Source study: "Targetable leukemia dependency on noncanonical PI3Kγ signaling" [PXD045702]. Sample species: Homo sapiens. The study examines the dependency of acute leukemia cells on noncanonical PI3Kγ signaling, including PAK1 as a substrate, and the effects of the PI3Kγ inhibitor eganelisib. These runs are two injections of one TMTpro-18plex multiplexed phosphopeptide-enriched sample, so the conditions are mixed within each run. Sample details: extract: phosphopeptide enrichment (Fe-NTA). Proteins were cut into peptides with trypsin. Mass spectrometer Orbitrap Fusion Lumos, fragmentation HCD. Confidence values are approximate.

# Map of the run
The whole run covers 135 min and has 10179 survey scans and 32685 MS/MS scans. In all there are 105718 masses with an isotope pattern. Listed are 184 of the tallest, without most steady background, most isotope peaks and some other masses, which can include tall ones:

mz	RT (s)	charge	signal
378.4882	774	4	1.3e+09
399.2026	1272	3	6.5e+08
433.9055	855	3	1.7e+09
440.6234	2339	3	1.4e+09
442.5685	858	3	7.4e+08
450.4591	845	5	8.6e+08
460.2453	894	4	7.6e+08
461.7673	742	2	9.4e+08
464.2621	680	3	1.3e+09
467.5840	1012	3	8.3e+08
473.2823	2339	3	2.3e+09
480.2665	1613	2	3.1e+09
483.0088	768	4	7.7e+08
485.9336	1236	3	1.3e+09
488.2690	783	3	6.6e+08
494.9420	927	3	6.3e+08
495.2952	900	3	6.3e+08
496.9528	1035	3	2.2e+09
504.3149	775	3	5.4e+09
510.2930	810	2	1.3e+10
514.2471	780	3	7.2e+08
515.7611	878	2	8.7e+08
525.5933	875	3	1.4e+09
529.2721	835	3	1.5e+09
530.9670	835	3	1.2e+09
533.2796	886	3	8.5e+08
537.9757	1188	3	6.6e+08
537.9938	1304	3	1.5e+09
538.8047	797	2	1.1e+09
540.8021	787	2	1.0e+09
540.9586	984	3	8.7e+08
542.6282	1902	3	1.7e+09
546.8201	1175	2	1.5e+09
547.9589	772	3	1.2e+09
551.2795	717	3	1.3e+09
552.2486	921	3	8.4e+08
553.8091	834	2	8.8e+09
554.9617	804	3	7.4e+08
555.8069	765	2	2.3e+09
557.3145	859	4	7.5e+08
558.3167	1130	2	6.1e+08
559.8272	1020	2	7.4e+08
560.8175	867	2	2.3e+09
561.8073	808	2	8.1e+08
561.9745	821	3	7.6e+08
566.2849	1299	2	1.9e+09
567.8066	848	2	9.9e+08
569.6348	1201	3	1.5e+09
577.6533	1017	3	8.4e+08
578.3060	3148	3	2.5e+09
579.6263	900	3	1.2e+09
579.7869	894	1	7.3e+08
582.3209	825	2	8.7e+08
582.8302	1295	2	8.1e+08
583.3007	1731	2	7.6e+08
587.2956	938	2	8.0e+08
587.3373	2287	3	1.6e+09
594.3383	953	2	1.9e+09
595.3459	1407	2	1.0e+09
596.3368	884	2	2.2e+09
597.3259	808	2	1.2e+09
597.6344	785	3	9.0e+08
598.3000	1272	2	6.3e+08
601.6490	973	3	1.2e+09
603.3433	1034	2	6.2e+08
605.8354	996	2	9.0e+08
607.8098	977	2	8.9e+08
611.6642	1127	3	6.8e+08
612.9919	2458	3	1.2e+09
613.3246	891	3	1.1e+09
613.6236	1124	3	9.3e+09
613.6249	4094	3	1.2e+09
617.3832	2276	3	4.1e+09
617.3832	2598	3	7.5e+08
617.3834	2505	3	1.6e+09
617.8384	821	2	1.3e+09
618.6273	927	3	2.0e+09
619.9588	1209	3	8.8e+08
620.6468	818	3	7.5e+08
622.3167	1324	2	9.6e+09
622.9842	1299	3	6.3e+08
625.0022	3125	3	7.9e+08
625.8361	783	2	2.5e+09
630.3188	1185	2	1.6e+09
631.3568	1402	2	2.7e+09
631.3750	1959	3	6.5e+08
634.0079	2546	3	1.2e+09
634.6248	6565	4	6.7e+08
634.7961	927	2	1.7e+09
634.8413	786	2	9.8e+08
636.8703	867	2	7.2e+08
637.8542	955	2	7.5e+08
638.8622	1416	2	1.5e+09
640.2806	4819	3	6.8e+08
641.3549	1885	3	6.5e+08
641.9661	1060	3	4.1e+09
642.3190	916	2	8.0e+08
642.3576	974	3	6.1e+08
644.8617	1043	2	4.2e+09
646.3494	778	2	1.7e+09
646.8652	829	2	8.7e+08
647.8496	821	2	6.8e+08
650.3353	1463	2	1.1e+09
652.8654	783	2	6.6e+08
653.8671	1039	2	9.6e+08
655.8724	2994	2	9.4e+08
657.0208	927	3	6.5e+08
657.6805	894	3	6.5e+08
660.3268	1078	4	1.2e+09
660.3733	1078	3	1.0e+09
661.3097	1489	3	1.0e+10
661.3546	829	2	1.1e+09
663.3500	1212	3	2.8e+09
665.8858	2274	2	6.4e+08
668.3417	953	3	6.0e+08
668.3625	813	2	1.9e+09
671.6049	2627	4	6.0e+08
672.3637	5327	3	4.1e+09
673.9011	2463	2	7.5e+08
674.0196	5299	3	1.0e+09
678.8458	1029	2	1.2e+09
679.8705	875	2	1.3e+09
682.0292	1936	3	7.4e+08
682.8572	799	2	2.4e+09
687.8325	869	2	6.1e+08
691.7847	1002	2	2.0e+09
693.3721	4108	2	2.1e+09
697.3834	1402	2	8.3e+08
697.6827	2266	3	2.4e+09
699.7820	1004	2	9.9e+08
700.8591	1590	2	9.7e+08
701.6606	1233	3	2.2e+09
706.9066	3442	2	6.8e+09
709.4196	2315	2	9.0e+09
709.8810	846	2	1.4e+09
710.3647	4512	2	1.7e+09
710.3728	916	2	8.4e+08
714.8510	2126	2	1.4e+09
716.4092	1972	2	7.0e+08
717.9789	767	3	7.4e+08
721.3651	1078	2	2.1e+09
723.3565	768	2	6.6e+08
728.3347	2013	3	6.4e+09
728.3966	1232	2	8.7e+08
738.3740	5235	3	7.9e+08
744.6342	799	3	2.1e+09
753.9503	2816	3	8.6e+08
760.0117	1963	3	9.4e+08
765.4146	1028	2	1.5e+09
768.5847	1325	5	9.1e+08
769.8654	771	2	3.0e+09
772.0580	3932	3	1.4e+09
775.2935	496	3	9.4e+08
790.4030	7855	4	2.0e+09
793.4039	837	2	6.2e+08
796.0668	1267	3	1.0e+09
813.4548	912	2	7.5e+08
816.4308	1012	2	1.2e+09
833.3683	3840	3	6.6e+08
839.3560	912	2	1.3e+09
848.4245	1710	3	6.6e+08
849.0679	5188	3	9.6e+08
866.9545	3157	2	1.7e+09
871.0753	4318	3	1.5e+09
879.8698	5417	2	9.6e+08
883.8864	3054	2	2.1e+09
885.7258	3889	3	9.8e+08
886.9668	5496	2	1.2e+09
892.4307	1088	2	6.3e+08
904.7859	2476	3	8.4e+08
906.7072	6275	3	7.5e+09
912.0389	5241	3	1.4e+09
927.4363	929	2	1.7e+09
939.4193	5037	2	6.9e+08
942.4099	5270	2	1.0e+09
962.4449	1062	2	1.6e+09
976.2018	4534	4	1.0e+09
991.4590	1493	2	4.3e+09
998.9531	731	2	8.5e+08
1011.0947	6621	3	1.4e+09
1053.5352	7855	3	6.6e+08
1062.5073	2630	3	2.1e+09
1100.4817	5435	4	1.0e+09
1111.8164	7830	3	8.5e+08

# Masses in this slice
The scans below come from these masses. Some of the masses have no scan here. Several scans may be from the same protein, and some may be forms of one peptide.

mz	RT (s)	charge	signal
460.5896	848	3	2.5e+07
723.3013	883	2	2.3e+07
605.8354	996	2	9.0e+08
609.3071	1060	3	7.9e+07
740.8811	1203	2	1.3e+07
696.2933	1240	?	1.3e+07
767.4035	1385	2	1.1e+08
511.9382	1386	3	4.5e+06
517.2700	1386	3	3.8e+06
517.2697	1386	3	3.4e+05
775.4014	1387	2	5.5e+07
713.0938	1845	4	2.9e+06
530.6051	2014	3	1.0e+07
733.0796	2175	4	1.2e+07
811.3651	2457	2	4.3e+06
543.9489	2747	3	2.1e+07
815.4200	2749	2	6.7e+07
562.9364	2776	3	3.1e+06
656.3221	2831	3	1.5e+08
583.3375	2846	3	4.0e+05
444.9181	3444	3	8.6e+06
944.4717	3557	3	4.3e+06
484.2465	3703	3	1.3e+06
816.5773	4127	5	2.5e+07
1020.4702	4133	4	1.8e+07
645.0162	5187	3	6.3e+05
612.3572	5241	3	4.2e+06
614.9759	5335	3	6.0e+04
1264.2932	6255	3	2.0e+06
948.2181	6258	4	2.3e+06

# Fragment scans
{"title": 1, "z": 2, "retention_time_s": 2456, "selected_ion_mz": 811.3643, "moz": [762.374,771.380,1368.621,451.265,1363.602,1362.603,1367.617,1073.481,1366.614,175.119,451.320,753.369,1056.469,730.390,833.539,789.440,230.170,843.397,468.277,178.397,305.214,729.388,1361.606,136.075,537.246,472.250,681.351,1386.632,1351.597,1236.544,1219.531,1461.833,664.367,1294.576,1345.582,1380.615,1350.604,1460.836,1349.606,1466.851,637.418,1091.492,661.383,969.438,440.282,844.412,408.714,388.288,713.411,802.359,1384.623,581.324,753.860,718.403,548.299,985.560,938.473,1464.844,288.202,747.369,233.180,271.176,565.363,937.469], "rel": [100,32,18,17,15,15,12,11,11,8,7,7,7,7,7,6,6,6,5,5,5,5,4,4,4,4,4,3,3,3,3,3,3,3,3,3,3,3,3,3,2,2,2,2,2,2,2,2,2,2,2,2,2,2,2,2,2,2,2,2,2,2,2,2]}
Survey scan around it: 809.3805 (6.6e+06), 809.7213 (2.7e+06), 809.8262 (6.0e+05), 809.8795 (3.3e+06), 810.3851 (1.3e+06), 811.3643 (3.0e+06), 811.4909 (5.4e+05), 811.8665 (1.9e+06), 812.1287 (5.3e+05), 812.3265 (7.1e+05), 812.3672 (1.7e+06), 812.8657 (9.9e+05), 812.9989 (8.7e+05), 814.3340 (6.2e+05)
Proposed sequence: [+304.2071]-YSGS[+79.9663]YNDYLR
Certainty: 85%
Other possibilities: [+304.2071]-YS[+79.9663]GSYNDYLR (confidence 15%)
From: RNA-binding protein 14 (RBM14, Q96PK6)
Assignments for the leading candidate: {"Imm-Y": 136.08, "y1+": 175.12, "y2-NH3+": 271.18, "y2+": 288.20, "intact tag": 305.21, "a1+": 440.28, "y3+": 451.27, "b1+": 468.28, "b4-H3PO4+": 681.35, "precursor-H3PO4++": 762.37, "precursor-H2O++": 802.36, "y6+": 843.40, "b5-H3PO4+": 844.41, "y8-H3PO4+": 969.44, "y9-H3PO4+": 1056.47, "b7-H3PO4+": 1073.48, "b8-H3PO4+": 1236.54}

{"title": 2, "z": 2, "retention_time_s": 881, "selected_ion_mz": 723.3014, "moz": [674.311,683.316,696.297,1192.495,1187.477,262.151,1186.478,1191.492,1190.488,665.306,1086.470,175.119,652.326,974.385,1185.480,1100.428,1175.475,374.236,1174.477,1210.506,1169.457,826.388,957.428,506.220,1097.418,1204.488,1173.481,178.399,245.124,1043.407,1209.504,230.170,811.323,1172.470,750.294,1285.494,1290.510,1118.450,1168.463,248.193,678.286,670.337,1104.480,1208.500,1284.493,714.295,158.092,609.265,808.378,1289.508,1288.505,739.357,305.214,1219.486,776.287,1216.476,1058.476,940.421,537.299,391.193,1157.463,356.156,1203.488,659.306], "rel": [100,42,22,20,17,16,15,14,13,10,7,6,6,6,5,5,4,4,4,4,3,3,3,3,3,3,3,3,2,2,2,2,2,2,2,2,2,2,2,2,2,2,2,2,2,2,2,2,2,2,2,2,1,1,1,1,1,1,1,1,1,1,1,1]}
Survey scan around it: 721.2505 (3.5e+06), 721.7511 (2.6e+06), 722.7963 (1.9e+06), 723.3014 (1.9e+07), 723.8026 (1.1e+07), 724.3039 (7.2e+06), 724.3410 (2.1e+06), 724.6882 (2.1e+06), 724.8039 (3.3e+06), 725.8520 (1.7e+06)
Proposed sequence: [+304.2071]-S[+79.9663]YDSSMESR
Certainty: 99%
From: Pre-mRNA-splicing factor CWC22 homolog (CWC22, Q9HCG8)
Assignments: {"y1-NH3+": 158.09, "y1+": 175.12, "y2-NH3+": 245.12, "y2+": 262.15, "intact tag": 305.21, "y3+": 391.19, "b2-H3PO4+": 537.30, "y5+": 609.27, "b3-H3PO4+": 652.33, "precursor-H3PO4++": 674.31, "y6-H2O+": 678.29, "y6+": 696.30, "precursor-H2O++": 714.30, "b4-H3PO4+": 739.36, "y7+": 811.32, "b5-H3PO4+": 826.39, "b6-H3PO4+": 957.43, "y8+": 974.39, "b7-H3PO4+": 1086.47}

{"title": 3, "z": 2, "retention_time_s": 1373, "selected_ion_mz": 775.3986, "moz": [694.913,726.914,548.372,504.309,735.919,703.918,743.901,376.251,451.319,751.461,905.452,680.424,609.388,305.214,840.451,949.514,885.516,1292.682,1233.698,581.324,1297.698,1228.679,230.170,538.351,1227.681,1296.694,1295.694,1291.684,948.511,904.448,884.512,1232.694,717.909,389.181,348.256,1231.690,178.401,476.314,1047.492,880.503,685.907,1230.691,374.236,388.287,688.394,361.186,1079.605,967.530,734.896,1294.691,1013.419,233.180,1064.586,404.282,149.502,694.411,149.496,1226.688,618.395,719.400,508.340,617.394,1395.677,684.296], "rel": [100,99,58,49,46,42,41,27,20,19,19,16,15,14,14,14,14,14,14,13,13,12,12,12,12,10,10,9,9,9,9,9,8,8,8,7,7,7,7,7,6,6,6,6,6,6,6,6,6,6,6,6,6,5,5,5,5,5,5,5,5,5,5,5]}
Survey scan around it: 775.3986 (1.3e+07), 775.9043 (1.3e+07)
Proposed sequence: [+304.2071]-AQPSM[+15.9949]S[+79.9663]PK[+304.2071]
Certainty: 98%
From: Cytoplasmic 60S subunit biogenesis factor ZNF622 (ZNF622, Q969S3)
Assignments: {"intact tag": 305.21, "a1+": 348.26, "b1+": 376.25, "y1+": 451.32, "a2+": 476.31, "b2+": 504.31, "y2+": 548.37, "y3-H3PO4+": 617.39, "b4+": 688.39, "b6-H3PO4+": 904.45, "y6-H3PO4+": 948.51}

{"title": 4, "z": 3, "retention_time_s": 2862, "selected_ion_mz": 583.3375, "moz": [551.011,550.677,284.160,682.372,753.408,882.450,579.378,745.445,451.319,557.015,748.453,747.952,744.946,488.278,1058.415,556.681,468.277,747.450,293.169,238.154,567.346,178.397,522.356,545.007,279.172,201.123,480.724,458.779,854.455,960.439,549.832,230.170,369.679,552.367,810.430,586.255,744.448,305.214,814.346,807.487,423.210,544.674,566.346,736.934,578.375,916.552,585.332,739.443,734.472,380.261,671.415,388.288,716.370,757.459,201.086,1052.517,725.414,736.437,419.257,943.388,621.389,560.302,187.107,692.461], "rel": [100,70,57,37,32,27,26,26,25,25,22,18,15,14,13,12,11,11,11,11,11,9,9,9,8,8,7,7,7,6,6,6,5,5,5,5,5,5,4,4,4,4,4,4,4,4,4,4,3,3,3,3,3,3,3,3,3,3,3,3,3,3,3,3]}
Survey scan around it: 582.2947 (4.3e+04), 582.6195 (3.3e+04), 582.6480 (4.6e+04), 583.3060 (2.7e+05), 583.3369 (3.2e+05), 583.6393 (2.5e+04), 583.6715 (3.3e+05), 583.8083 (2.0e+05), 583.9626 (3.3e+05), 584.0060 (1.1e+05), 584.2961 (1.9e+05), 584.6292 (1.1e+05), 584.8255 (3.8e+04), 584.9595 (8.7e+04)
Proposed sequence: [+304.2071]-RINVELS[+79.9663]TK[+304.2071]
Certainty: 65%
Other possibilities: something unlisted (confidence 35%)
From: RNA-binding protein 14 (RBM14, Q96PK6), if the peptide is right
Assignments: {"intact tag": 305.21, "y1+": 451.32, "b5++": 458.78, "b7-H3PO4++": 549.83, "precursor-H3PO4+++": 550.68, "precursor-H3PO4+++ isotope": 551.01, "y2+": 552.37, "y3-H3PO4+": 621.39, "b3-NH3+": 671.42, "y4-H3PO4+": 734.47, "b5+": 916.55}

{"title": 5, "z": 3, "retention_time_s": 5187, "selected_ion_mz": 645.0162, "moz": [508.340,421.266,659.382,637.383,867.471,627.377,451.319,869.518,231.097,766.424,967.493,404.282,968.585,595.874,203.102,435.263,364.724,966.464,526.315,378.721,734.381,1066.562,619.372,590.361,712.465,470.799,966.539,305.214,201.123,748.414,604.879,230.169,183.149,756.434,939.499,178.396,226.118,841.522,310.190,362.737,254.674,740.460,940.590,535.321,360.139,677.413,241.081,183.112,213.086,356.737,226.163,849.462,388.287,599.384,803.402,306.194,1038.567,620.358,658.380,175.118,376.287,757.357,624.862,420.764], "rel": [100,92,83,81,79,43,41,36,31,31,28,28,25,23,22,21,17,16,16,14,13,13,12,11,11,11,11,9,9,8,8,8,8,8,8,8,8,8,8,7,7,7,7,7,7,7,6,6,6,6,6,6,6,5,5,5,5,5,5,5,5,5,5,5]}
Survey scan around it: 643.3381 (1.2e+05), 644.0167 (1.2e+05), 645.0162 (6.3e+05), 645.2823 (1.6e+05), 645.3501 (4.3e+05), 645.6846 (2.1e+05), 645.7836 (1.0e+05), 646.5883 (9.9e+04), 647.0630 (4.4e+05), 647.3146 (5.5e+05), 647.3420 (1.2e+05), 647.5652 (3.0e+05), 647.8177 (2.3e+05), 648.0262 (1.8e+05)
Proposed sequence: [+304.2071]-VWS[+79.9663]PLVTEEGK[+304.2071]
Certainty: 99%
From: PDZ and LIM domain protein 1 (PDLIM1, O00151)
Assignments: {"VT-H2O internal": 183.11, "VT internal": 201.12, "TE-CO internal": 203.10, "TE-H2O internal": 213.09, "y1++": 226.16, "TE internal": 231.10, "y2++": 254.67, "intact tag": 305.21, "y3-H2O++": 310.19, "TEE internal": 360.14, "a1+": 376.29, "b1+": 404.28, "y1+": 451.32, "y2+": 508.34, "b2+": 590.36, "y3-H2O+": 619.37, "y3-NH3+": 620.36, "y3+": 637.38, "b3-H3PO4+": 659.38, "y4-H2O+": 748.41, "b4-H3PO4+": 756.43, "b3+": 757.36, "y4+": 766.42, "y5-H2O+": 849.46, "y5+": 867.47, "b5-H3PO4+": 869.52, "a5+": 939.50, "y6+": 966.54, "b5+": 967.49, "b6-H3PO4+": 968.59, "a6+": 1038.57, "b6+": 1066.56}

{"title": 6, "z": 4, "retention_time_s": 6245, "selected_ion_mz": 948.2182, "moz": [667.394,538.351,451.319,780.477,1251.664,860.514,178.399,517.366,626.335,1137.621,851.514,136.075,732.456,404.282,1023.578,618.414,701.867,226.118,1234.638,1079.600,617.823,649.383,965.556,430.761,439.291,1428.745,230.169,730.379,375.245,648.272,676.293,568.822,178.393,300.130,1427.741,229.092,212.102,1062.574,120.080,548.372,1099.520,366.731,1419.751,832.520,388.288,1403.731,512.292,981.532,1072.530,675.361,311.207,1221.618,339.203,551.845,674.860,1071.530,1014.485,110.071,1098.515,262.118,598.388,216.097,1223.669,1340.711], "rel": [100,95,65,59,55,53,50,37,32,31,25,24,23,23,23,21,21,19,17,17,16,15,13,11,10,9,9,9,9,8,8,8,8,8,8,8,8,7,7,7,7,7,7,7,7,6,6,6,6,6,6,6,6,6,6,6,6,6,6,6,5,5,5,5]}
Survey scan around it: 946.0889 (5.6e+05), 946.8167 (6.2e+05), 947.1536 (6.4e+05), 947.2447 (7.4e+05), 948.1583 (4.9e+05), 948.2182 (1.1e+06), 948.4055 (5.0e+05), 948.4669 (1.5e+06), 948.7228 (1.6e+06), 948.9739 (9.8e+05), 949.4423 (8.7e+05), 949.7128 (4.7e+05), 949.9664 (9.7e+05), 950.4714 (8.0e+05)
Proposed sequence: [+304.2071]-VITNQYNNPAGLYS[+79.9663]SENISNFNNALESK[+304.2071]
Certainty: 45%
Other possibilities: [+304.2071]-VITNQYNNPAGLYSS[+79.9663]ENISNFNNALESK[+304.2071] (confidence 45%)
From: PDZ and LIM domain protein 1 (PDLIM1, O00151)
Assignments for the leading candidate: {"Imm-F": 120.08, "Imm-Y": 136.08, "NP internal": 212.10, "TN internal": 216.10, "PAG internal": 226.12, "NN internal": 229.09, "NF internal": 262.12, "NNA internal": 300.13, "PAGL internal": 339.20, "b1+": 404.28, "y1+": 451.32, "b2+": 517.37, "y2+": 538.35, "b3+": 618.41, "y3-H2O+": 649.38, "y3+": 667.39, "b4+": 732.46, "y4+": 780.48, "a5+": 832.52, "y5+": 851.51, "b5+": 860.51, "y6+": 965.56, "b6+": 1023.58, "y7-NH3+": 1062.57, "y7+": 1079.60, "b7+": 1137.62, "a8+": 1223.67, "b8-NH3+": 1234.64, "b8+": 1251.66, "y9+": 1340.71, "b10+": 1419.75, "y10+": 1427.74, "y10+ isotope": 1428.75}

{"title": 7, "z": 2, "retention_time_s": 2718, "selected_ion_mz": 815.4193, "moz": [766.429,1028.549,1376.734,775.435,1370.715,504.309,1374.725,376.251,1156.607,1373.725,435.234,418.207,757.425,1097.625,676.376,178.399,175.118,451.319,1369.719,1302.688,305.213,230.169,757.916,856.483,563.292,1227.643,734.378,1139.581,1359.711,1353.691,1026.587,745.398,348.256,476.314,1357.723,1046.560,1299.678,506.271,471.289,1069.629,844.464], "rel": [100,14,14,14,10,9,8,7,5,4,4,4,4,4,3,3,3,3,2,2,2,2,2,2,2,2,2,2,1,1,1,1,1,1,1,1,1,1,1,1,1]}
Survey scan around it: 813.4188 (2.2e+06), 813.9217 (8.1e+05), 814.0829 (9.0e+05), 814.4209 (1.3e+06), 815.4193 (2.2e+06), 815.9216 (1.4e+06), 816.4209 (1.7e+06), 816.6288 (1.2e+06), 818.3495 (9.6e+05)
Proposed sequence: [+304.2071]-AQPSVS[+79.9663]LGAPYR
Certainty: 95%
Other possibilities: [+304.2071]-AQPS[+79.9663]VSLGAPYR (confidence 5%)
From: RNA-binding protein 14 (RBM14, Q96PK6)
Assignments for the leading candidate: {"y1+": 175.12, "intact tag": 305.21, "a1+": 348.26, "b1+": 376.25, "y3-NH3+": 418.21, "y3+": 435.23, "a2+": 476.31, "b2+": 504.31, "y4+": 506.27, "y5+": 563.29, "y6+": 676.38, "y7-H3PO4+": 745.40, "precursor-H3PO4++": 766.43, "y8-H3PO4+": 844.46, "b6-H3PO4+": 856.48, "b8-H3PO4+": 1026.59, "y10-H3PO4+": 1028.55, "b9-H3PO4+": 1097.63, "y11-H3PO4+": 1156.61}

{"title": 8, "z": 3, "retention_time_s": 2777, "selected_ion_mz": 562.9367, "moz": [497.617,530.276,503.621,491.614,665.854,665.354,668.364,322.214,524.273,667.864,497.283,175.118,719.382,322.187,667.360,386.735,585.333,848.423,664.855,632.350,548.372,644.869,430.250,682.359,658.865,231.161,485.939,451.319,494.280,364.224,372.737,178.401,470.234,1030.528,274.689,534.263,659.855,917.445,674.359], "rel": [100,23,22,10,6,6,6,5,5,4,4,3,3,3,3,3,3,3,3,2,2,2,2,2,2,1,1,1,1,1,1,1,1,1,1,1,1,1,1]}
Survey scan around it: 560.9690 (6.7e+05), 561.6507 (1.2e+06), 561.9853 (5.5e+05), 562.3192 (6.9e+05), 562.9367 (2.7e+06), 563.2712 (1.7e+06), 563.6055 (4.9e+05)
Proposed sequence: [+304.2071]-RLS[+79.9663]ESQLS[+79.9663]FR
Certainty: 65%
Other possibilities: [+304.2071]-RLS[+79.9663]ES[+79.9663]QLSFR (confidence 35%)
From: RNA-binding protein 14 (RBM14, Q96PK6)
Assignments for the leading candidate: {"y1+": 175.12, "b1++": 231.16, "y2+": 322.19, "b3-H3PO4++": 322.21, "b4-H3PO4++": 386.74, "b5-H3PO4++": 430.25, "b5-H2O++": 470.23, "b6-H3PO4++": 494.28, "precursor-H3PO4+++": 530.28, "b6-H2O++": 534.26, "y5-H3PO4+": 632.35, "y6-H3PO4+": 719.38, "y7-H3PO4+": 848.42}

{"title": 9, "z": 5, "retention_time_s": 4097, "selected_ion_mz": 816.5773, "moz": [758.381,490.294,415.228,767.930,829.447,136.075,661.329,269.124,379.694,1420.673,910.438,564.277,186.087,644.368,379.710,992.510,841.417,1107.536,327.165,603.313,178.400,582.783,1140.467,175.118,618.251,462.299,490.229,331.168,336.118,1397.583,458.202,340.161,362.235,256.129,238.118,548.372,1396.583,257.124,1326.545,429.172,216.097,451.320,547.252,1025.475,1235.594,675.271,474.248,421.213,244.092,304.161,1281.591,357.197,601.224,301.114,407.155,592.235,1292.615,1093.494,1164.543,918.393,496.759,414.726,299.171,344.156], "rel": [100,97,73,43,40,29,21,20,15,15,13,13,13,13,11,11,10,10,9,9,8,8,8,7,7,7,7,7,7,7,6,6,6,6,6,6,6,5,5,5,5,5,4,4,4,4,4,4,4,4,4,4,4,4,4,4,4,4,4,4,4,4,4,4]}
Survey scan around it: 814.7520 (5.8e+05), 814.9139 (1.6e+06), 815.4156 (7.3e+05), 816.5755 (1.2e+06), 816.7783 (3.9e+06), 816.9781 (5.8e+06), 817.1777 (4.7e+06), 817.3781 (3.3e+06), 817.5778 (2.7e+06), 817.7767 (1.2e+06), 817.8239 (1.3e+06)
Proposed sequence: [+304.2071]-GQPGNAYDGAGQPSAAYLSMSQGAVANANST[+79.9663]PPPYER
Certainty: 98%
From: RNA-binding protein 14 (RBM14, Q96PK6)
Assignments: {"Imm-Y": 136.08, "y1+": 175.12, "NA internal": 186.09, "SQ internal": 216.10, "PSA-H2O internal": 238.12, "DGA internal": 244.09, "PSA internal": 256.13, "AGQ internal": 257.12, "PGN internal": 269.12, "GAVA internal": 299.17, "DGAG internal": 301.11, "y2+": 304.16, "PSAA internal": 327.17, "y5++": 331.17, "YDG internal": 336.12, "PGNA internal": 340.16, "SQGA internal": 344.16, "b1+": 362.24, "y6++": 379.69, "AYDG internal": 407.16, "y7-H3PO4++": 421.21, "a2+": 462.30, "PSAAY internal": 490.23, "b2+": 490.29, "y4-NH3+": 547.25, "y4+": 564.28, "PSAAYL internal": 603.31, "PGNAYD internal": 618.25, "b4+": 644.37, "y5+": 661.33, "y6+": 758.38, "b6+": 829.45, "y7-H3PO4+": 841.42, "b7+": 992.51, "b8+": 1107.54, "y9+": 1140.47, "b10+": 1235.59, "b11+": 1292.62, "y12+": 1396.58, "y12+ isotope": 1397.58, "b12+": 1420.67}

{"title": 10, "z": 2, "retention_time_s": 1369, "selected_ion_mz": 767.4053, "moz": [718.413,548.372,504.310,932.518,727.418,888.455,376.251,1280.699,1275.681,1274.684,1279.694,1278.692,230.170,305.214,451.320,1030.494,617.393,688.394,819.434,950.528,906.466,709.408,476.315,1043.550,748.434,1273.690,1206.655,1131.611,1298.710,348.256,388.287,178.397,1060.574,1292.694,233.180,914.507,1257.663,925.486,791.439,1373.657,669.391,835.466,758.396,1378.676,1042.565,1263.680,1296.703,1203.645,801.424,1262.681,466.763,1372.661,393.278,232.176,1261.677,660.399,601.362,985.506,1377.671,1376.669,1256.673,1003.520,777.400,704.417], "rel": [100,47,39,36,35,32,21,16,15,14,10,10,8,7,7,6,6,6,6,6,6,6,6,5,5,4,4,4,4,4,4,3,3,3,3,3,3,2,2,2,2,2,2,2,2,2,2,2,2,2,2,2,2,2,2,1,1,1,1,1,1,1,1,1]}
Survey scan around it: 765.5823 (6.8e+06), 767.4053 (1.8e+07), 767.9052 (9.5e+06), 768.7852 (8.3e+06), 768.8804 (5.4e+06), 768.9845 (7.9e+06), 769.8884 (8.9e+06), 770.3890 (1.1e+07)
Against scan 3, the neutral mass is about 15.99 Da lighter. Recurring here: that scan's b1+, b2+, b4+, y1+ and y2+.
Proposed sequence: [+304.2071]-AQPSMS[+79.9663]PK[+304.2071]
Certainty: 99%
From: Cytoplasmic 60S subunit biogenesis factor ZNF622 (ZNF622, Q969S3)
Assignments: {"intact tag": 305.21, "a1+": 348.26, "b1+": 376.25, "y1+": 451.32, "y6-H3PO4++": 466.76, "a2+": 476.32, "b2+": 504.31, "y2+": 548.37, "b3+": 601.36, "y3-H3PO4+": 617.39, "a4+": 660.40, "b4+": 688.39, "precursor-H3PO4++": 718.41, "y4-H3PO4+": 748.43, "precursor-H2O++": 758.40, "a5+": 791.44, "b5-H2O+": 801.42, "b5+": 819.43, "y5-H3PO4+": 835.47, "b6-H3PO4+": 888.46, "y6-H3PO4+": 932.52, "b7-H3PO4+": 985.51, "y6+": 1030.49, "y7-H3PO4+": 1060.57}

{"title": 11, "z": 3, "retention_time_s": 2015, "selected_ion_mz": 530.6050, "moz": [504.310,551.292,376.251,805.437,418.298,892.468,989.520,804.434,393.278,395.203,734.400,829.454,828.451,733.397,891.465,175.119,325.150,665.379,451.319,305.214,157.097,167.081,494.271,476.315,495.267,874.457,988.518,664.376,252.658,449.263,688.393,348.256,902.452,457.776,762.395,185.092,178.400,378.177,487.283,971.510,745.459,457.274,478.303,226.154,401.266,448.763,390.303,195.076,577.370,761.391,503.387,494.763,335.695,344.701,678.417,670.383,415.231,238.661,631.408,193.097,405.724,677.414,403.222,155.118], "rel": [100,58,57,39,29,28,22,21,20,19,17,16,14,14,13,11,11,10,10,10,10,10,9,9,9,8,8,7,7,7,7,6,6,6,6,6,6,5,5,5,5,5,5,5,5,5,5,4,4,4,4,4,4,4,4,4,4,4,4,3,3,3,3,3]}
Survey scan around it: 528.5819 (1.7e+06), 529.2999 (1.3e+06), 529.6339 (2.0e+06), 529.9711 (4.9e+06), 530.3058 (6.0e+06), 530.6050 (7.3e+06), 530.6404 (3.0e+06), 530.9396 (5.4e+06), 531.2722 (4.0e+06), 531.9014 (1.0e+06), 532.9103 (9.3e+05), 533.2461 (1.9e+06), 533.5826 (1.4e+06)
Proposed sequence: [+304.2071]-AQPSAS[+79.9663]LGVGYR
Certainty: 99%
From: RNA-binding protein 14 (RBM14, Q96PK6)
Assignments: {"GV internal": 157.10, "PS-H2O internal": 167.08, "y1+": 175.12, "PS internal": 185.09, "intact tag": 305.21, "a1+": 348.26, "b1+": 376.25, "y3-NH3+": 378.18, "y3+": 395.20, "a2+": 476.32, "b2-NH3+": 487.28, "y4+": 494.27, "y10-H3PO4++": 494.76, "b2+": 504.31, "y5+": 551.29, "y6+": 664.38, "b4-H2O+": 670.38, "b4+": 688.39, "y7-H3PO4+": 733.40, "y8-H3PO4+": 804.43, "b6-H3PO4+": 828.45, "y9-H3PO4+": 891.47, "y10-H3PO4+": 988.52}

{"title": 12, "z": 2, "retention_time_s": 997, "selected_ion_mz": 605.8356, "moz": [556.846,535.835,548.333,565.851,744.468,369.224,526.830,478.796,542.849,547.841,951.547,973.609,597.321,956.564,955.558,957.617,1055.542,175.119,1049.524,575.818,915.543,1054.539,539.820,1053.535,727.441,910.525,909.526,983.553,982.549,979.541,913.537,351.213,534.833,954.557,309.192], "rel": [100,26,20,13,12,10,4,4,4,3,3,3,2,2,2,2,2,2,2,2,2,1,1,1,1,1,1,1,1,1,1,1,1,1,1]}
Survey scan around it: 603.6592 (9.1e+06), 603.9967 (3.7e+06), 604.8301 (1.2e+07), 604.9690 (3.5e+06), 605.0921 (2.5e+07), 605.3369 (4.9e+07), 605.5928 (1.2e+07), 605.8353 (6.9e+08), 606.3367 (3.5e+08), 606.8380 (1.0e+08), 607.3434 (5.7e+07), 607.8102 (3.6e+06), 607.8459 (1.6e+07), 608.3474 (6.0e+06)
Proposed sequence: [+304.2071]-TRLS[+79.9663]PPR
Certainty: 80%
Other possibilities: [+304.2071]-T[+79.9663]RLSPPR (confidence 10%)
From: RNA-binding protein 14 (RBM14, Q96PK6)
Assignments for the leading candidate: {"y1+": 175.12, "y3-H2O+": 351.21, "y3+": 369.22, "precursor-H3PO4++": 556.85, "precursor-NH3++": 597.32, "b4-H3PO4+": 744.47}

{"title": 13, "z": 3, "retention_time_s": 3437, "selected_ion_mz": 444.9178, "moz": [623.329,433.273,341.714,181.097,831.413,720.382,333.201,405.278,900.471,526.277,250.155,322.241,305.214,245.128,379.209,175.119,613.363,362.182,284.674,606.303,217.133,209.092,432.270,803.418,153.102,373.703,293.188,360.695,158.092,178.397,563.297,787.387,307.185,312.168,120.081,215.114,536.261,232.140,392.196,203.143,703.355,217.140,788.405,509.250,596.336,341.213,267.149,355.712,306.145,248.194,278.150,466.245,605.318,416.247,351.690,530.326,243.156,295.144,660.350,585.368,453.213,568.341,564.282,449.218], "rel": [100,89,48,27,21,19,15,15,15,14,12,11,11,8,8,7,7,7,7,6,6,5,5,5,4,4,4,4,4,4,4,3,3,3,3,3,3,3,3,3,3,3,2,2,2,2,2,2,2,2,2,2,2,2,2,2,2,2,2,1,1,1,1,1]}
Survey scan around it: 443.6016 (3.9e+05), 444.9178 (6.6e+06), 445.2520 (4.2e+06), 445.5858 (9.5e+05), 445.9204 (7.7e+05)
Proposed sequence: [+304.2071]-QPT[-18.0106]PPFFGR
Certainty: 90%
From: RNA-binding protein 14 (RBM14, Q96PK6)
Assignments: {"Imm-F": 120.08, "PT[-18.0106]-CO internal": 153.10, "y1-NH3+": 158.09, "y1+": 175.12, "PT[-18.0106] internal": 181.10, "y2-NH3+": 215.11, "PF-CO internal": 217.13, "y2+": 232.14, "PF internal": 245.13, "FF-CO internal": 267.15, "PT[-18.0106]P internal": 278.15, "FF internal": 295.14, "intact tag": 305.21, "y5++": 312.17, "y6++": 360.70, "y3-NH3+": 362.18, "y3+": 379.21, "PFF internal": 392.20, "a1+": 405.28, "b1+": 433.27, "PFFG internal": 449.22, "y4-NH3+": 509.25, "y4+": 526.28, "b2+": 530.33, "a3+": 585.37, "b3-NH3+": 596.34, "y5-NH3+": 606.30, "b3+": 613.36, "y5+": 623.33, "y6-NH3+": 703.36, "y6+": 720.38, "y7+": 803.42, "y8+": 900.47}

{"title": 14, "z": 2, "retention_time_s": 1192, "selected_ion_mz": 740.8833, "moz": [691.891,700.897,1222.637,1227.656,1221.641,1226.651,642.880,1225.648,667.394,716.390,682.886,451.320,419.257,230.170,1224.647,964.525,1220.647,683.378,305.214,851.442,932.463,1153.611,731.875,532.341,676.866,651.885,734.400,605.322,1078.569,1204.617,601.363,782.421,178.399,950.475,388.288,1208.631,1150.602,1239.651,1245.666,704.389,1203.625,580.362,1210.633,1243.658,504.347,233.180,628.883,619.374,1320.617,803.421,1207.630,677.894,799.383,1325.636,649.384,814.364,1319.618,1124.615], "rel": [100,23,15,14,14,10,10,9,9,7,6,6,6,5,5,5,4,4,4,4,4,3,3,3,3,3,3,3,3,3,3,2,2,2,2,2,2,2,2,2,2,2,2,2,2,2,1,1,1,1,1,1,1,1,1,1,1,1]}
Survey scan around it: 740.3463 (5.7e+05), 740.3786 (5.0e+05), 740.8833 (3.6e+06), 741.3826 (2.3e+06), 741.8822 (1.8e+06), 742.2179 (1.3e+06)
Proposed sequence: [+304.2071]-NLS[+79.9663]DSEK[+304.2071]
Certainty: 98%
From: Transcription factor A, mitochondrial (TFAM, Q00059)
Assignments: {"intact tag": 305.21, "b1+": 419.26, "y1+": 451.32, "a2+": 504.35, "b2+": 532.34, "y2+": 580.36, "b3-H3PO4+": 601.36, "y3-H2O+": 649.38, "y3+": 667.39, "precursor-H3PO4++": 691.89, "b4-H3PO4+": 716.39, "precursor-H2O++": 731.88, "y4+": 782.42, "b5-H3PO4+": 803.42, "b4+": 814.36, "y5-H3PO4+": 851.44, "b6-H3PO4+": 932.46, "y6-H3PO4+": 964.53}

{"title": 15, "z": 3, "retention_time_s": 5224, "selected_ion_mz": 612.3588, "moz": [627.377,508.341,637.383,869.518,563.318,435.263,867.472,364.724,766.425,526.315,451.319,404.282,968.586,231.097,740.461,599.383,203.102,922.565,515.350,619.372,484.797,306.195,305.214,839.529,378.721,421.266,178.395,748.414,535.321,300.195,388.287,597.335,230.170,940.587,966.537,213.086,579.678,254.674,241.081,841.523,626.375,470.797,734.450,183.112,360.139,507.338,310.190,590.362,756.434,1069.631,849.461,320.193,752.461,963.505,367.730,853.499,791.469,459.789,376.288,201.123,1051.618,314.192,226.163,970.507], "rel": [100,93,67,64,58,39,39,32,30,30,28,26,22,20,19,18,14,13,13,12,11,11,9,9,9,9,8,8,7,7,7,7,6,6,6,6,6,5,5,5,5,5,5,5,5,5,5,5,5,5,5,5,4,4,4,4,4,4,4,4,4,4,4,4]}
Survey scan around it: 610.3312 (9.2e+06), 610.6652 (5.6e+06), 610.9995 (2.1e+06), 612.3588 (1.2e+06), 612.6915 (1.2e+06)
Relative to scan 5, the neutral mass is about 97.97 Da lighter. Recurring here: that scan's y1+, y1++, y2+, y2++, y3+, y4+, y5+ and y6+. Moved by the same mass: that scan's b5+ to 869.52, b6+ to 968.59.
Proposed sequence: [+304.2071]-VWS[-18.0106]PLVTEEGK[+304.2071]
Certainty: 85%
Other possibilities: something unlisted (confidence 15%)
From: PDZ and LIM domain protein 1 (PDLIM1, O00151)
Assignments: {"VT-H2O internal": 183.11, "VT internal": 201.12, "TE-CO internal": 203.10, "TE-H2O internal": 213.09, "y1++": 226.16, "TE internal": 231.10, "y2++": 254.67, "intact tag": 305.21, "y3-H2O++": 310.19, "TEE internal": 360.14, "a1+": 376.29, "b1+": 404.28, "y1+": 451.32, "y2+": 508.34, "b2+": 590.36, "y3-H2O+": 619.37, "y3+": 637.38, "y4-H2O+": 748.41, "b4+": 756.43, "y4+": 766.43, "a5+": 841.52, "y5-H2O+": 849.46, "y5+": 867.47, "b5+": 869.52, "a6+": 940.59, "y6+": 966.54, "b6+": 968.59, "b7-H2O+": 1051.62, "b7+": 1069.63}

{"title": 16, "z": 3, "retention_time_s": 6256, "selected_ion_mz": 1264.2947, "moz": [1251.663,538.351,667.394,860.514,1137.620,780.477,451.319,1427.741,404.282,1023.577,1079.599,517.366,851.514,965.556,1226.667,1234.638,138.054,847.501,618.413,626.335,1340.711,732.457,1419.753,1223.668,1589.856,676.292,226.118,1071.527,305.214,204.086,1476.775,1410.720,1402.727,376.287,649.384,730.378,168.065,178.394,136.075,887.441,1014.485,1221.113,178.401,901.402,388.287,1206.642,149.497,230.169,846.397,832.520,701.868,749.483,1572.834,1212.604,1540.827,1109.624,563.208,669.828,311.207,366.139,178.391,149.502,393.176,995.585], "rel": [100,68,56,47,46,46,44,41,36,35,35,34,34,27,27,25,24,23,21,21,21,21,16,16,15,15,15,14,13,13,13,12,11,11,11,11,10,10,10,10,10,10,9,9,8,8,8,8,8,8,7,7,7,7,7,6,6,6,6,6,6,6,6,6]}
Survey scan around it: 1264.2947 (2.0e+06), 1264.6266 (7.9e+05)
Proposed sequence: [+304.2071]-VITNQYNNPAGLYS[+79.9663]SENISNFNNALESK[+304.2071] with an M+1 precursor
Certainty: 50%
Other possibilities: [+304.2071]-VITNQYNNPAGLYSS[+79.9663]ENISNFNNALESK[+304.2071] with an M+1 precursor (confidence 45%)
From: PDZ and LIM domain protein 1 (PDLIM1, O00151)
Assignments for the leading candidate: {"Imm-Y": 136.08, "PAG internal": 226.12, "intact tag": 305.21, "a1+": 376.29, "b1+": 404.28, "y1+": 451.32, "b2+": 517.37, "y2+": 538.35, "b3+": 618.41, "y3-H2O+": 649.38, "y3+": 667.39, "b4+": 732.46, "y4+": 780.48, "a5+": 832.52, "y5+": 851.51, "b5+": 860.51, "y6+": 965.56, "a6+": 995.59, "b6+": 1023.58, "y7+": 1079.60, "a7+": 1109.62, "b7+": 1137.62, "y20-H3PO4++": 1221.11, "a8+": 1223.67, "y8+": 1226.67, "b8-NH3+": 1234.64, "b8+": 1251.66, "y9+": 1340.71, "b10-NH3+": 1402.73, "y10-NH3+": 1410.72, "b10+": 1419.75, "y10+": 1427.74, "b11+": 1476.78, "y11+": 1540.83, "b12-NH3+": 1572.83, "b12+": 1589.86}

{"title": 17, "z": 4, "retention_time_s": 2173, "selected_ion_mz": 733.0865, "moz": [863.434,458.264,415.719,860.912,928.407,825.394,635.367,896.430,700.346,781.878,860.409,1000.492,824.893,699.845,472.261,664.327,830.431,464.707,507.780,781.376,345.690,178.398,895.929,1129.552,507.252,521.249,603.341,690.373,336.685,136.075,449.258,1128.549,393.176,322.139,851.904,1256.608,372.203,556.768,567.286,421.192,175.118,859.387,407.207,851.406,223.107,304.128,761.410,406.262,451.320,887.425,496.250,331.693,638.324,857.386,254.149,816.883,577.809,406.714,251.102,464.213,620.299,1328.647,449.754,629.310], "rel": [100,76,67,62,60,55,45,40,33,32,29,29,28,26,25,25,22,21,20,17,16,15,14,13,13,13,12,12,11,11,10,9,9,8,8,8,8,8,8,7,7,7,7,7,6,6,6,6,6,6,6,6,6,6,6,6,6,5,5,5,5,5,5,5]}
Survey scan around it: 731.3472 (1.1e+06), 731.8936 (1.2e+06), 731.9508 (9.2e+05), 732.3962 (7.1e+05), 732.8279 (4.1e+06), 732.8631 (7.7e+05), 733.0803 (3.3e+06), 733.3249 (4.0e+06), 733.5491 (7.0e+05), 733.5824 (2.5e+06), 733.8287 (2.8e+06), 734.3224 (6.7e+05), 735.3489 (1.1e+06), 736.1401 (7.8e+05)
Proposed sequence: [+304.2071]-TQS[+79.9663]SAS[+79.9663]LAASYAAQQHPQAAASYR
Certainty: 80%
Other possibilities: [+304.2071]-TQSS[+79.9663]AS[+79.9663]LAASYAAQQHPQAAASYR (confidence 15%)
From: RNA-binding protein 14 (RBM14, Q96PK6)
Assignments for the leading candidate: {"Imm-Y": 136.08, "y1+": 175.12, "SY-CO internal": 223.11, "SY internal": 251.10, "ASY-H2O internal": 304.13, "ASY internal": 322.14, "AASY internal": 393.18, "b1+": 406.26, "y4+": 496.25, "y14+++": 521.25, "y5+": 567.29, "b3-H3PO4+": 603.34, "y11-NH3++": 620.30, "y6+": 638.32, "y12++": 664.33, "b4-H3PO4+": 690.37, "y13++": 699.85, "y13++ isotope": 700.35, "b5-H3PO4+": 761.41, "y14++": 781.38, "y14++ isotope": 781.88, "y15++": 824.89, "y16-H2O++": 851.41, "y16-NH3++": 851.90, "b5+": 859.39, "y16++": 860.41, "y8+": 863.43, "y17++": 895.93, "b6-H3PO4+": 928.41, "y9+": 1000.49, "y10+": 1128.55, "y11+": 1256.61}

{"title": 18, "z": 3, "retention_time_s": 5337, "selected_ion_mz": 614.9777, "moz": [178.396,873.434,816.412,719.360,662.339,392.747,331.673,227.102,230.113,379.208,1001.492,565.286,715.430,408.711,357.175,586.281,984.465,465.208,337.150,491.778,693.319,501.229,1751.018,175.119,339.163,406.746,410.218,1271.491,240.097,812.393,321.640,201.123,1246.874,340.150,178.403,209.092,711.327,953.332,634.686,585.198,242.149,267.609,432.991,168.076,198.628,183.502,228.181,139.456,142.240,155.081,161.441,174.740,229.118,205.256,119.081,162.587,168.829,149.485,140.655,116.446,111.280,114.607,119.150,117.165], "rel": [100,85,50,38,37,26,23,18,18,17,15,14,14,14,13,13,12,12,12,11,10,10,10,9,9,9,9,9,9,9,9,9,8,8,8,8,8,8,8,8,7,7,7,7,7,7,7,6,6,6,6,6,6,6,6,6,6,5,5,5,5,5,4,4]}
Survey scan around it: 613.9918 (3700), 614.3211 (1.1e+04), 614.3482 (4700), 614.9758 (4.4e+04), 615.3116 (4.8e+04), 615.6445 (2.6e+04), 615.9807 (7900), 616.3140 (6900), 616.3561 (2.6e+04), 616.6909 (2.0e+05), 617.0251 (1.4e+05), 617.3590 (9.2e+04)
Proposed sequence: [+42.0106]-TTQQIDLQGPGPWGFR
Certainty: 99%
From: PDZ and LIM domain protein 1 (PDLIM1, O00151)
Assignments: {"GP internal": 155.08, "y1+": 175.12, "ID-CO internal": 201.12, "b2-H2O+": 227.10, "ID internal": 229.12, "TQ internal": 230.11, "QI internal": 242.15, "y5++": 331.67, "QID internal": 357.18, "y3+": 379.21, "y7++": 408.71, "b4+": 501.23, "y4+": 565.29, "y5+": 662.34, "b6-H2O+": 711.33, "y6+": 719.36, "y7+": 816.41, "y8+": 873.43, "y9-NH3+": 984.47, "y9+": 1001.49}

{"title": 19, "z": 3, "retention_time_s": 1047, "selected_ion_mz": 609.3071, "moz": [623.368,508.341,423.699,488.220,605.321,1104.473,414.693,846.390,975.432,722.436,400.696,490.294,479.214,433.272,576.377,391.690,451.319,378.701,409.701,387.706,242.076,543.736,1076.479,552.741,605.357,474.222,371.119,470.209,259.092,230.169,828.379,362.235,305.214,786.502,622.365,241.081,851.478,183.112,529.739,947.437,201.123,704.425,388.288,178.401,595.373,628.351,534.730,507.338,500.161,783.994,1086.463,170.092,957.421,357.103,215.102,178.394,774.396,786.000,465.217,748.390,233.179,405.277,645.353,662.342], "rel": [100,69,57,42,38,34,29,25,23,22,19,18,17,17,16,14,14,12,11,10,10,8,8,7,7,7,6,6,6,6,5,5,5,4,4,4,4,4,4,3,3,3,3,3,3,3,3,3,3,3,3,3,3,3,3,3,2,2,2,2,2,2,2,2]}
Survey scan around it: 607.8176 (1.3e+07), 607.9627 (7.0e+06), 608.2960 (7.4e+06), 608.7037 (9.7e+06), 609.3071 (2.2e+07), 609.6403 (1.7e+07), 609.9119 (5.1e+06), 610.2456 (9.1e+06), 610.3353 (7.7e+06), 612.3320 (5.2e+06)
Proposed sequence: [+304.2071]-GAGDGS[-18.0106]DEEVDGK[+304.2071]
Certainty: 85%
Other possibilities: something unlisted (confidence 15%)
From: Myosin-9 (MYH9, P35579)
Assignments: {"VD internal": 215.10, "EE-H2O internal": 241.08, "DGS[-18.0106] internal": 242.08, "EE internal": 259.09, "intact tag": 305.21, "DGS[-18.0106]D internal": 357.10, "b1+": 362.24, "GS[-18.0106]DE internal": 371.12, "a2+": 405.28, "b2+": 433.27, "y1+": 451.32, "y11+++": 465.22, "b3+": 490.29, "y2+": 508.34, "b4+": 605.32, "y3-H2O+": 605.36, "y3+": 623.37, "b5+": 662.34, "y4-H2O+": 704.43, "y4+": 722.44, "b7-H2O+": 828.38, "b7+": 846.39, "y5+": 851.48, "a8+": 947.44, "b8-H2O+": 957.42, "b8+": 975.43, "a9+": 1076.48, "b9-H2O+": 1086.46, "b9+": 1104.47}

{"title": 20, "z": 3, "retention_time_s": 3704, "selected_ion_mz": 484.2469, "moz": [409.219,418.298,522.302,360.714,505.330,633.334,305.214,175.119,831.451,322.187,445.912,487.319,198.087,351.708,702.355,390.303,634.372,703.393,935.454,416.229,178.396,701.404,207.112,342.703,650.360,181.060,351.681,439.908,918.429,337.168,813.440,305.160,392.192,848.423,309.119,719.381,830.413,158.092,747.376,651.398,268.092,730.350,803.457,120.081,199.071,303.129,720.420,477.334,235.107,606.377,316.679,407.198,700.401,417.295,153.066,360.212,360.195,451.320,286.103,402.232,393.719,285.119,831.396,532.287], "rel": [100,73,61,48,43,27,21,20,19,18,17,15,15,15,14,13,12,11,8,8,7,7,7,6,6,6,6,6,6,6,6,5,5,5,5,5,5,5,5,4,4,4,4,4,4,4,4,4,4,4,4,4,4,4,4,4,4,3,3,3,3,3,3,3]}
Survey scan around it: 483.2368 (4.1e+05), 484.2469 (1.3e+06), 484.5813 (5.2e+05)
Proposed sequence: [+304.2071]-LSES[+79.9663]QLSFR
Certainty: 99%
From: RNA-binding protein 14 (RBM14, Q96PK6)
Assignments: {"Imm-F": 120.08, "y1-NH3+": 158.09, "y1+": 175.12, "SF-CO internal": 207.11, "SF internal": 235.11, "y2-NH3+": 305.16, "intact tag": 305.21, "y5-H2O++": 316.68, "y2+": 322.19, "y6-H3PO4++": 360.20, "a1+": 390.30, "y3-NH3+": 392.19, "y3+": 409.22, "b1+": 418.30, "a2+": 477.33, "b2-H2O+": 487.32, "b2+": 505.33, "y4+": 522.30, "a3+": 606.38, "y5-NH3+": 633.33, "b3+": 634.37, "y5+": 650.36, "b4-H3PO4+": 703.39, "y6-H3PO4+": 719.38, "b5-H3PO4+": 831.45, "y7-H3PO4+": 848.42, "y8-H3PO4+": 935.45}

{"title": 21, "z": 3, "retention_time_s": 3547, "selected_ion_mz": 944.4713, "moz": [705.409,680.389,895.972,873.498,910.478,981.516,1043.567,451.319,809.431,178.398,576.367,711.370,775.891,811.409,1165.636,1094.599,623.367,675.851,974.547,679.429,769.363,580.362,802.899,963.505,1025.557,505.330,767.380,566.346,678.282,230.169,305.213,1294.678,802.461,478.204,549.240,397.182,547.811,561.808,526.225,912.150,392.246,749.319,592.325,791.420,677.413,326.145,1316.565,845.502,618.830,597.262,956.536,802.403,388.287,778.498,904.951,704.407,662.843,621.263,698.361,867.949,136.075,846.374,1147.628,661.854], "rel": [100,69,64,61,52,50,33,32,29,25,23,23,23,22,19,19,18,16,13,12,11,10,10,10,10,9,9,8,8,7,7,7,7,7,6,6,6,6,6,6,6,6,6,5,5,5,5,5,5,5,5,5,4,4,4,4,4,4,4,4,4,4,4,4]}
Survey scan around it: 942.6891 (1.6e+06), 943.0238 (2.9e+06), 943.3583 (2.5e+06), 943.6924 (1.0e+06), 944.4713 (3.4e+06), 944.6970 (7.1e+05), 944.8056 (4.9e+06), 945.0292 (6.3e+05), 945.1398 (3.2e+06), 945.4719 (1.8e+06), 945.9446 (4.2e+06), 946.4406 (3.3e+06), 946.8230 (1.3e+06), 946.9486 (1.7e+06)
Proposed sequence: [+304.2071]-SLAEPATS[+79.9663]PGGNAEALATEGGDK[+304.2071]
Certainty: 99%
From: Zinc finger and BTB domain-containing protein 17 (ZBTB17, Q13105)
Assignments: {"intact tag": 305.21, "PGGN internal": 326.15, "b1+": 392.25, "PGGNA internal": 397.18, "y1+": 451.32, "b2+": 505.33, "PGGNAE internal": 526.23, "y2+": 566.35, "b3+": 576.37, "y3+": 623.37, "a4+": 677.41, "y4+": 680.39, "b4+": 705.41, "y5-H2O+": 791.42, "b5+": 802.46, "y5+": 809.43, "a6+": 845.50, "b6+": 873.50, "y6+": 910.48, "b7-H2O+": 956.54, "y7-H2O+": 963.51, "b7+": 974.55, "y7+": 981.52, "b8-H3PO4+": 1043.57, "y8+": 1094.60, "y9-H2O+": 1147.63, "y9+": 1165.64, "y10+": 1294.68}

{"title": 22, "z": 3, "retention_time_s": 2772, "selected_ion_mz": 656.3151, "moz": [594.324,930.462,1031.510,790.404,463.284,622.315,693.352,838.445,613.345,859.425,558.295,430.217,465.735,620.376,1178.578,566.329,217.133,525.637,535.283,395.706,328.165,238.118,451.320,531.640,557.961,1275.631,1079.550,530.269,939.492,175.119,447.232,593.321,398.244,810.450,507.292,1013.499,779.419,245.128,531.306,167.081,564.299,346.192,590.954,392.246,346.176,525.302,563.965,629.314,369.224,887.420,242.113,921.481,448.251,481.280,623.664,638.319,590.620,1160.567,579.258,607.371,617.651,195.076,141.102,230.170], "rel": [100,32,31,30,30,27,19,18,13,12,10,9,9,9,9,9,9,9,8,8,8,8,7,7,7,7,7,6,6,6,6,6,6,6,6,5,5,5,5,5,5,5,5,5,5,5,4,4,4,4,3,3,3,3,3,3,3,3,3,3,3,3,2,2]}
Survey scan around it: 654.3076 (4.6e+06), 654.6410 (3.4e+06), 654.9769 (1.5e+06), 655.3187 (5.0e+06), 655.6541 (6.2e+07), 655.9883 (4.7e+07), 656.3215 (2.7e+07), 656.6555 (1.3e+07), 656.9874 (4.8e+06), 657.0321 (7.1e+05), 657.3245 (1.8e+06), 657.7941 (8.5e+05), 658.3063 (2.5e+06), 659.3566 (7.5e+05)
Proposed sequence: [+304.2071]-SAMPFTAS[+79.9663]PASSTTAR
Certainty: 99%
From: PDZ and LIM domain protein 1 (PDLIM1, O00151)
Assignments: {"y1+": 175.12, "PF-CO internal": 217.13, "PF internal": 245.13, "PFT-H2O internal": 328.17, "PFT internal": 346.18, "b1+": 392.25, "y8++": 395.71, "y9-H3PO4++": 430.22, "y4+": 448.25, "b2+": 463.28, "y10-H3PO4++": 465.74, "y5+": 535.28, "a3+": 566.33, "b3+": 594.32, "y6+": 622.32, "y13-H3PO4++": 638.32, "y7+": 693.35, "y8+": 790.40, "a5+": 810.45, "b5+": 838.45, "y9-H3PO4+": 859.43, "b6-H2O+": 921.48, "y10-H3PO4+": 930.46, "b6+": 939.49, "y11-H3PO4+": 1031.51, "b8-H3PO4+": 1079.55, "y12-H3PO4+": 1178.58, "y13-H3PO4+": 1275.63}

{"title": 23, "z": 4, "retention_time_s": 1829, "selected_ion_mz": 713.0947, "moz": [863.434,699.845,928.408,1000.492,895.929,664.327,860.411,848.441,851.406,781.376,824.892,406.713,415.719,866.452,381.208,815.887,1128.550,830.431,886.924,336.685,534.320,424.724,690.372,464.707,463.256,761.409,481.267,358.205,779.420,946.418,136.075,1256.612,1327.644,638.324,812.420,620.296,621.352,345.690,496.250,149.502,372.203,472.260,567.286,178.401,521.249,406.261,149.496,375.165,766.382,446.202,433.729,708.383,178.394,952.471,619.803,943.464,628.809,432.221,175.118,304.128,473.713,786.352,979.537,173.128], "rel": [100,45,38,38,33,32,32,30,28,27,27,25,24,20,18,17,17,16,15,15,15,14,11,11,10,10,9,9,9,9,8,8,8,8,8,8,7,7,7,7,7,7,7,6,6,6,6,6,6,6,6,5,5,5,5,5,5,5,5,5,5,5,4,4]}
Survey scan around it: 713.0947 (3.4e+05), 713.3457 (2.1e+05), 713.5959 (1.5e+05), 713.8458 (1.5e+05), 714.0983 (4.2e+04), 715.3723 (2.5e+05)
Proposed sequence: [+304.2071]-TQSS[+79.9663]ASLAASYAAQQHPQAAASYR
Certainty: 75%
Other possibilities: [+304.2071]-TQSSAS[+79.9663]LAASYAAQQHPQAAASYR (confidence 15%)
From: RNA-binding protein 14 (RBM14, Q96PK6)
Assignments for the leading candidate: {"Imm-Y": 136.08, "y1+": 175.12, "b1+": 406.26, "y8++": 432.22, "y4+": 496.25, "y14+++": 521.25, "b2+": 534.32, "y5+": 567.29, "y11-H2O++": 619.80, "y11-NH3++": 620.30, "b3+": 621.35, "y11++": 628.81, "y6+": 638.32, "y12++": 664.33, "b4-H3PO4+": 690.37, "y13++": 699.85, "b5-H3PO4+": 761.41, "y7+": 766.38, "y14++": 781.38, "y15-H2O++": 815.89, "y15++": 824.89, "b6-H3PO4+": 848.44, "y16-H2O++": 851.41, "y16++": 860.41, "y8+": 863.43, "y17-H2O++": 886.92, "y17++": 895.93, "b6-H2O+": 928.41, "y18-H2O++": 943.46, "b6+": 946.42, "y18++": 952.47, "y9+": 1000.49, "y10+": 1128.55, "y11+": 1256.61, "y12+": 1327.64}

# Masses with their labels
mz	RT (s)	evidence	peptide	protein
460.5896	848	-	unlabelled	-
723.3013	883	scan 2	[+304.2071]-S[+79.9663]YDSSMESR	CWC22
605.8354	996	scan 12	[+304.2071]-TRLS[+79.9663]PPR (site uncertain)	RBM14
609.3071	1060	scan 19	[+304.2071]-GAGDGS[-18.0106]DEEVDGK[+304.2071]	MYH9
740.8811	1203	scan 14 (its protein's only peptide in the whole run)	[+304.2071]-NLS[+79.9663]DSEK[+304.2071]	TFAM (rests on one peptide)
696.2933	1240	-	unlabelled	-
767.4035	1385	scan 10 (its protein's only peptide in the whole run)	[+304.2071]-AQPSMS[+79.9663]PK[+304.2071]	ZNF622 (rests on one peptide)
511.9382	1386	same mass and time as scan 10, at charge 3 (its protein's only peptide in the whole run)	[+304.2071]-AQPSMS[+79.9663]PK[+304.2071]	ZNF622 (rests on one peptide)
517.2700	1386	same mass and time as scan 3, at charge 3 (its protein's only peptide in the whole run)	[+304.2071]-AQPSM[+15.9949]S[+79.9663]PK[+304.2071]	ZNF622 (rests on one peptide)
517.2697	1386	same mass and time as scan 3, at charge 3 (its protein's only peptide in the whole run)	[+304.2071]-AQPSM[+15.9949]S[+79.9663]PK[+304.2071]	ZNF622 (rests on one peptide)
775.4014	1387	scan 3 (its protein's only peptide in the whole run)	[+304.2071]-AQPSM[+15.9949]S[+79.9663]PK[+304.2071]	ZNF622 (rests on one peptide)
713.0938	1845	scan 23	[+304.2071]-TQSS[+79.9663]ASLAASYAAQQHPQAAASYR (site uncertain)	RBM14
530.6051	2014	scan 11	[+304.2071]-AQPSAS[+79.9663]LGVGYR	RBM14
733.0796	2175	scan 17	[+304.2071]-TQS[+79.9663]SAS[+79.9663]LAASYAAQQHPQAAASYR (site uncertain)	RBM14
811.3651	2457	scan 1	[+304.2071]-YSGS[+79.9663]YNDYLR (site uncertain)	RBM14
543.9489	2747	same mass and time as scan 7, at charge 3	[+304.2071]-AQPSVS[+79.9663]LGAPYR (site uncertain)	RBM14
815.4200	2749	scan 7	[+304.2071]-AQPSVS[+79.9663]LGAPYR (site uncertain)	RBM14
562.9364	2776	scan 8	[+304.2071]-RLS[+79.9663]ESQLS[+79.9663]FR (site uncertain)	RBM14
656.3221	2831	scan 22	[+304.2071]-SAMPFTAS[+79.9663]PASSTTAR	PDLIM1
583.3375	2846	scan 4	[+304.2071]-RINVELS[+79.9663]TK[+304.2071] (uncertain)	RBM14, if the peptide is right
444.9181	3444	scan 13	[+304.2071]-QPT[-18.0106]PPFFGR	RBM14
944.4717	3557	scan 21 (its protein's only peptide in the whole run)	[+304.2071]-SLAEPATS[+79.9663]PGGNAEALATEGGDK[+304.2071]	ZBTB17 (rests on one peptide)
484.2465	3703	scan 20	[+304.2071]-LSES[+79.9663]QLSFR	RBM14
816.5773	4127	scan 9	[+304.2071]-GQPGNAYDGAGQPSAAYLSMSQGAVANANST[+79.9663]PPPYER	RBM14
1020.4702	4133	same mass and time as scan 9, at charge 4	[+304.2071]-GQPGNAYDGAGQPSAAYLSMSQGAVANANST[+79.9663]PPPYER	RBM14
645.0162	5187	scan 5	[+304.2071]-VWS[+79.9663]PLVTEEGK[+304.2071]	PDLIM1
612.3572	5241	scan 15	[+304.2071]-VWS[-18.0106]PLVTEEGK[+304.2071]	PDLIM1
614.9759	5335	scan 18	[+42.0106]-TTQQIDLQGPGPWGFR	PDLIM1
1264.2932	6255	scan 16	[+304.2071]-VITNQYNNPAGLYS[+79.9663]SENISNFNNALESK[+304.2071] with an M+1 precursor (site uncertain)	PDLIM1
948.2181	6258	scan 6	[+304.2071]-VITNQYNNPAGLYS[+79.9663]SENISNFNNALESK[+304.2071] (site uncertain)	PDLIM1

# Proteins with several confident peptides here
- Scans 1, 7, 8, 9, 11, 12, 13, 17, 20 and 23: 9 peptides of RNA-binding protein 14 (RBM14, Q96PK6). These scans cover residues 204-212, 251-262, 275-286, 518-585, 616-625 and 648-657 of its 669 residues. Scan 4 may belong here too.
- Scans 5, 6, 15, 16, 18 and 22: 4 peptides of PDZ and LIM domain protein 1 (PDLIM1, O00151). These scans cover residues 2-17, 88-98 and 123-166 of its 329 residues.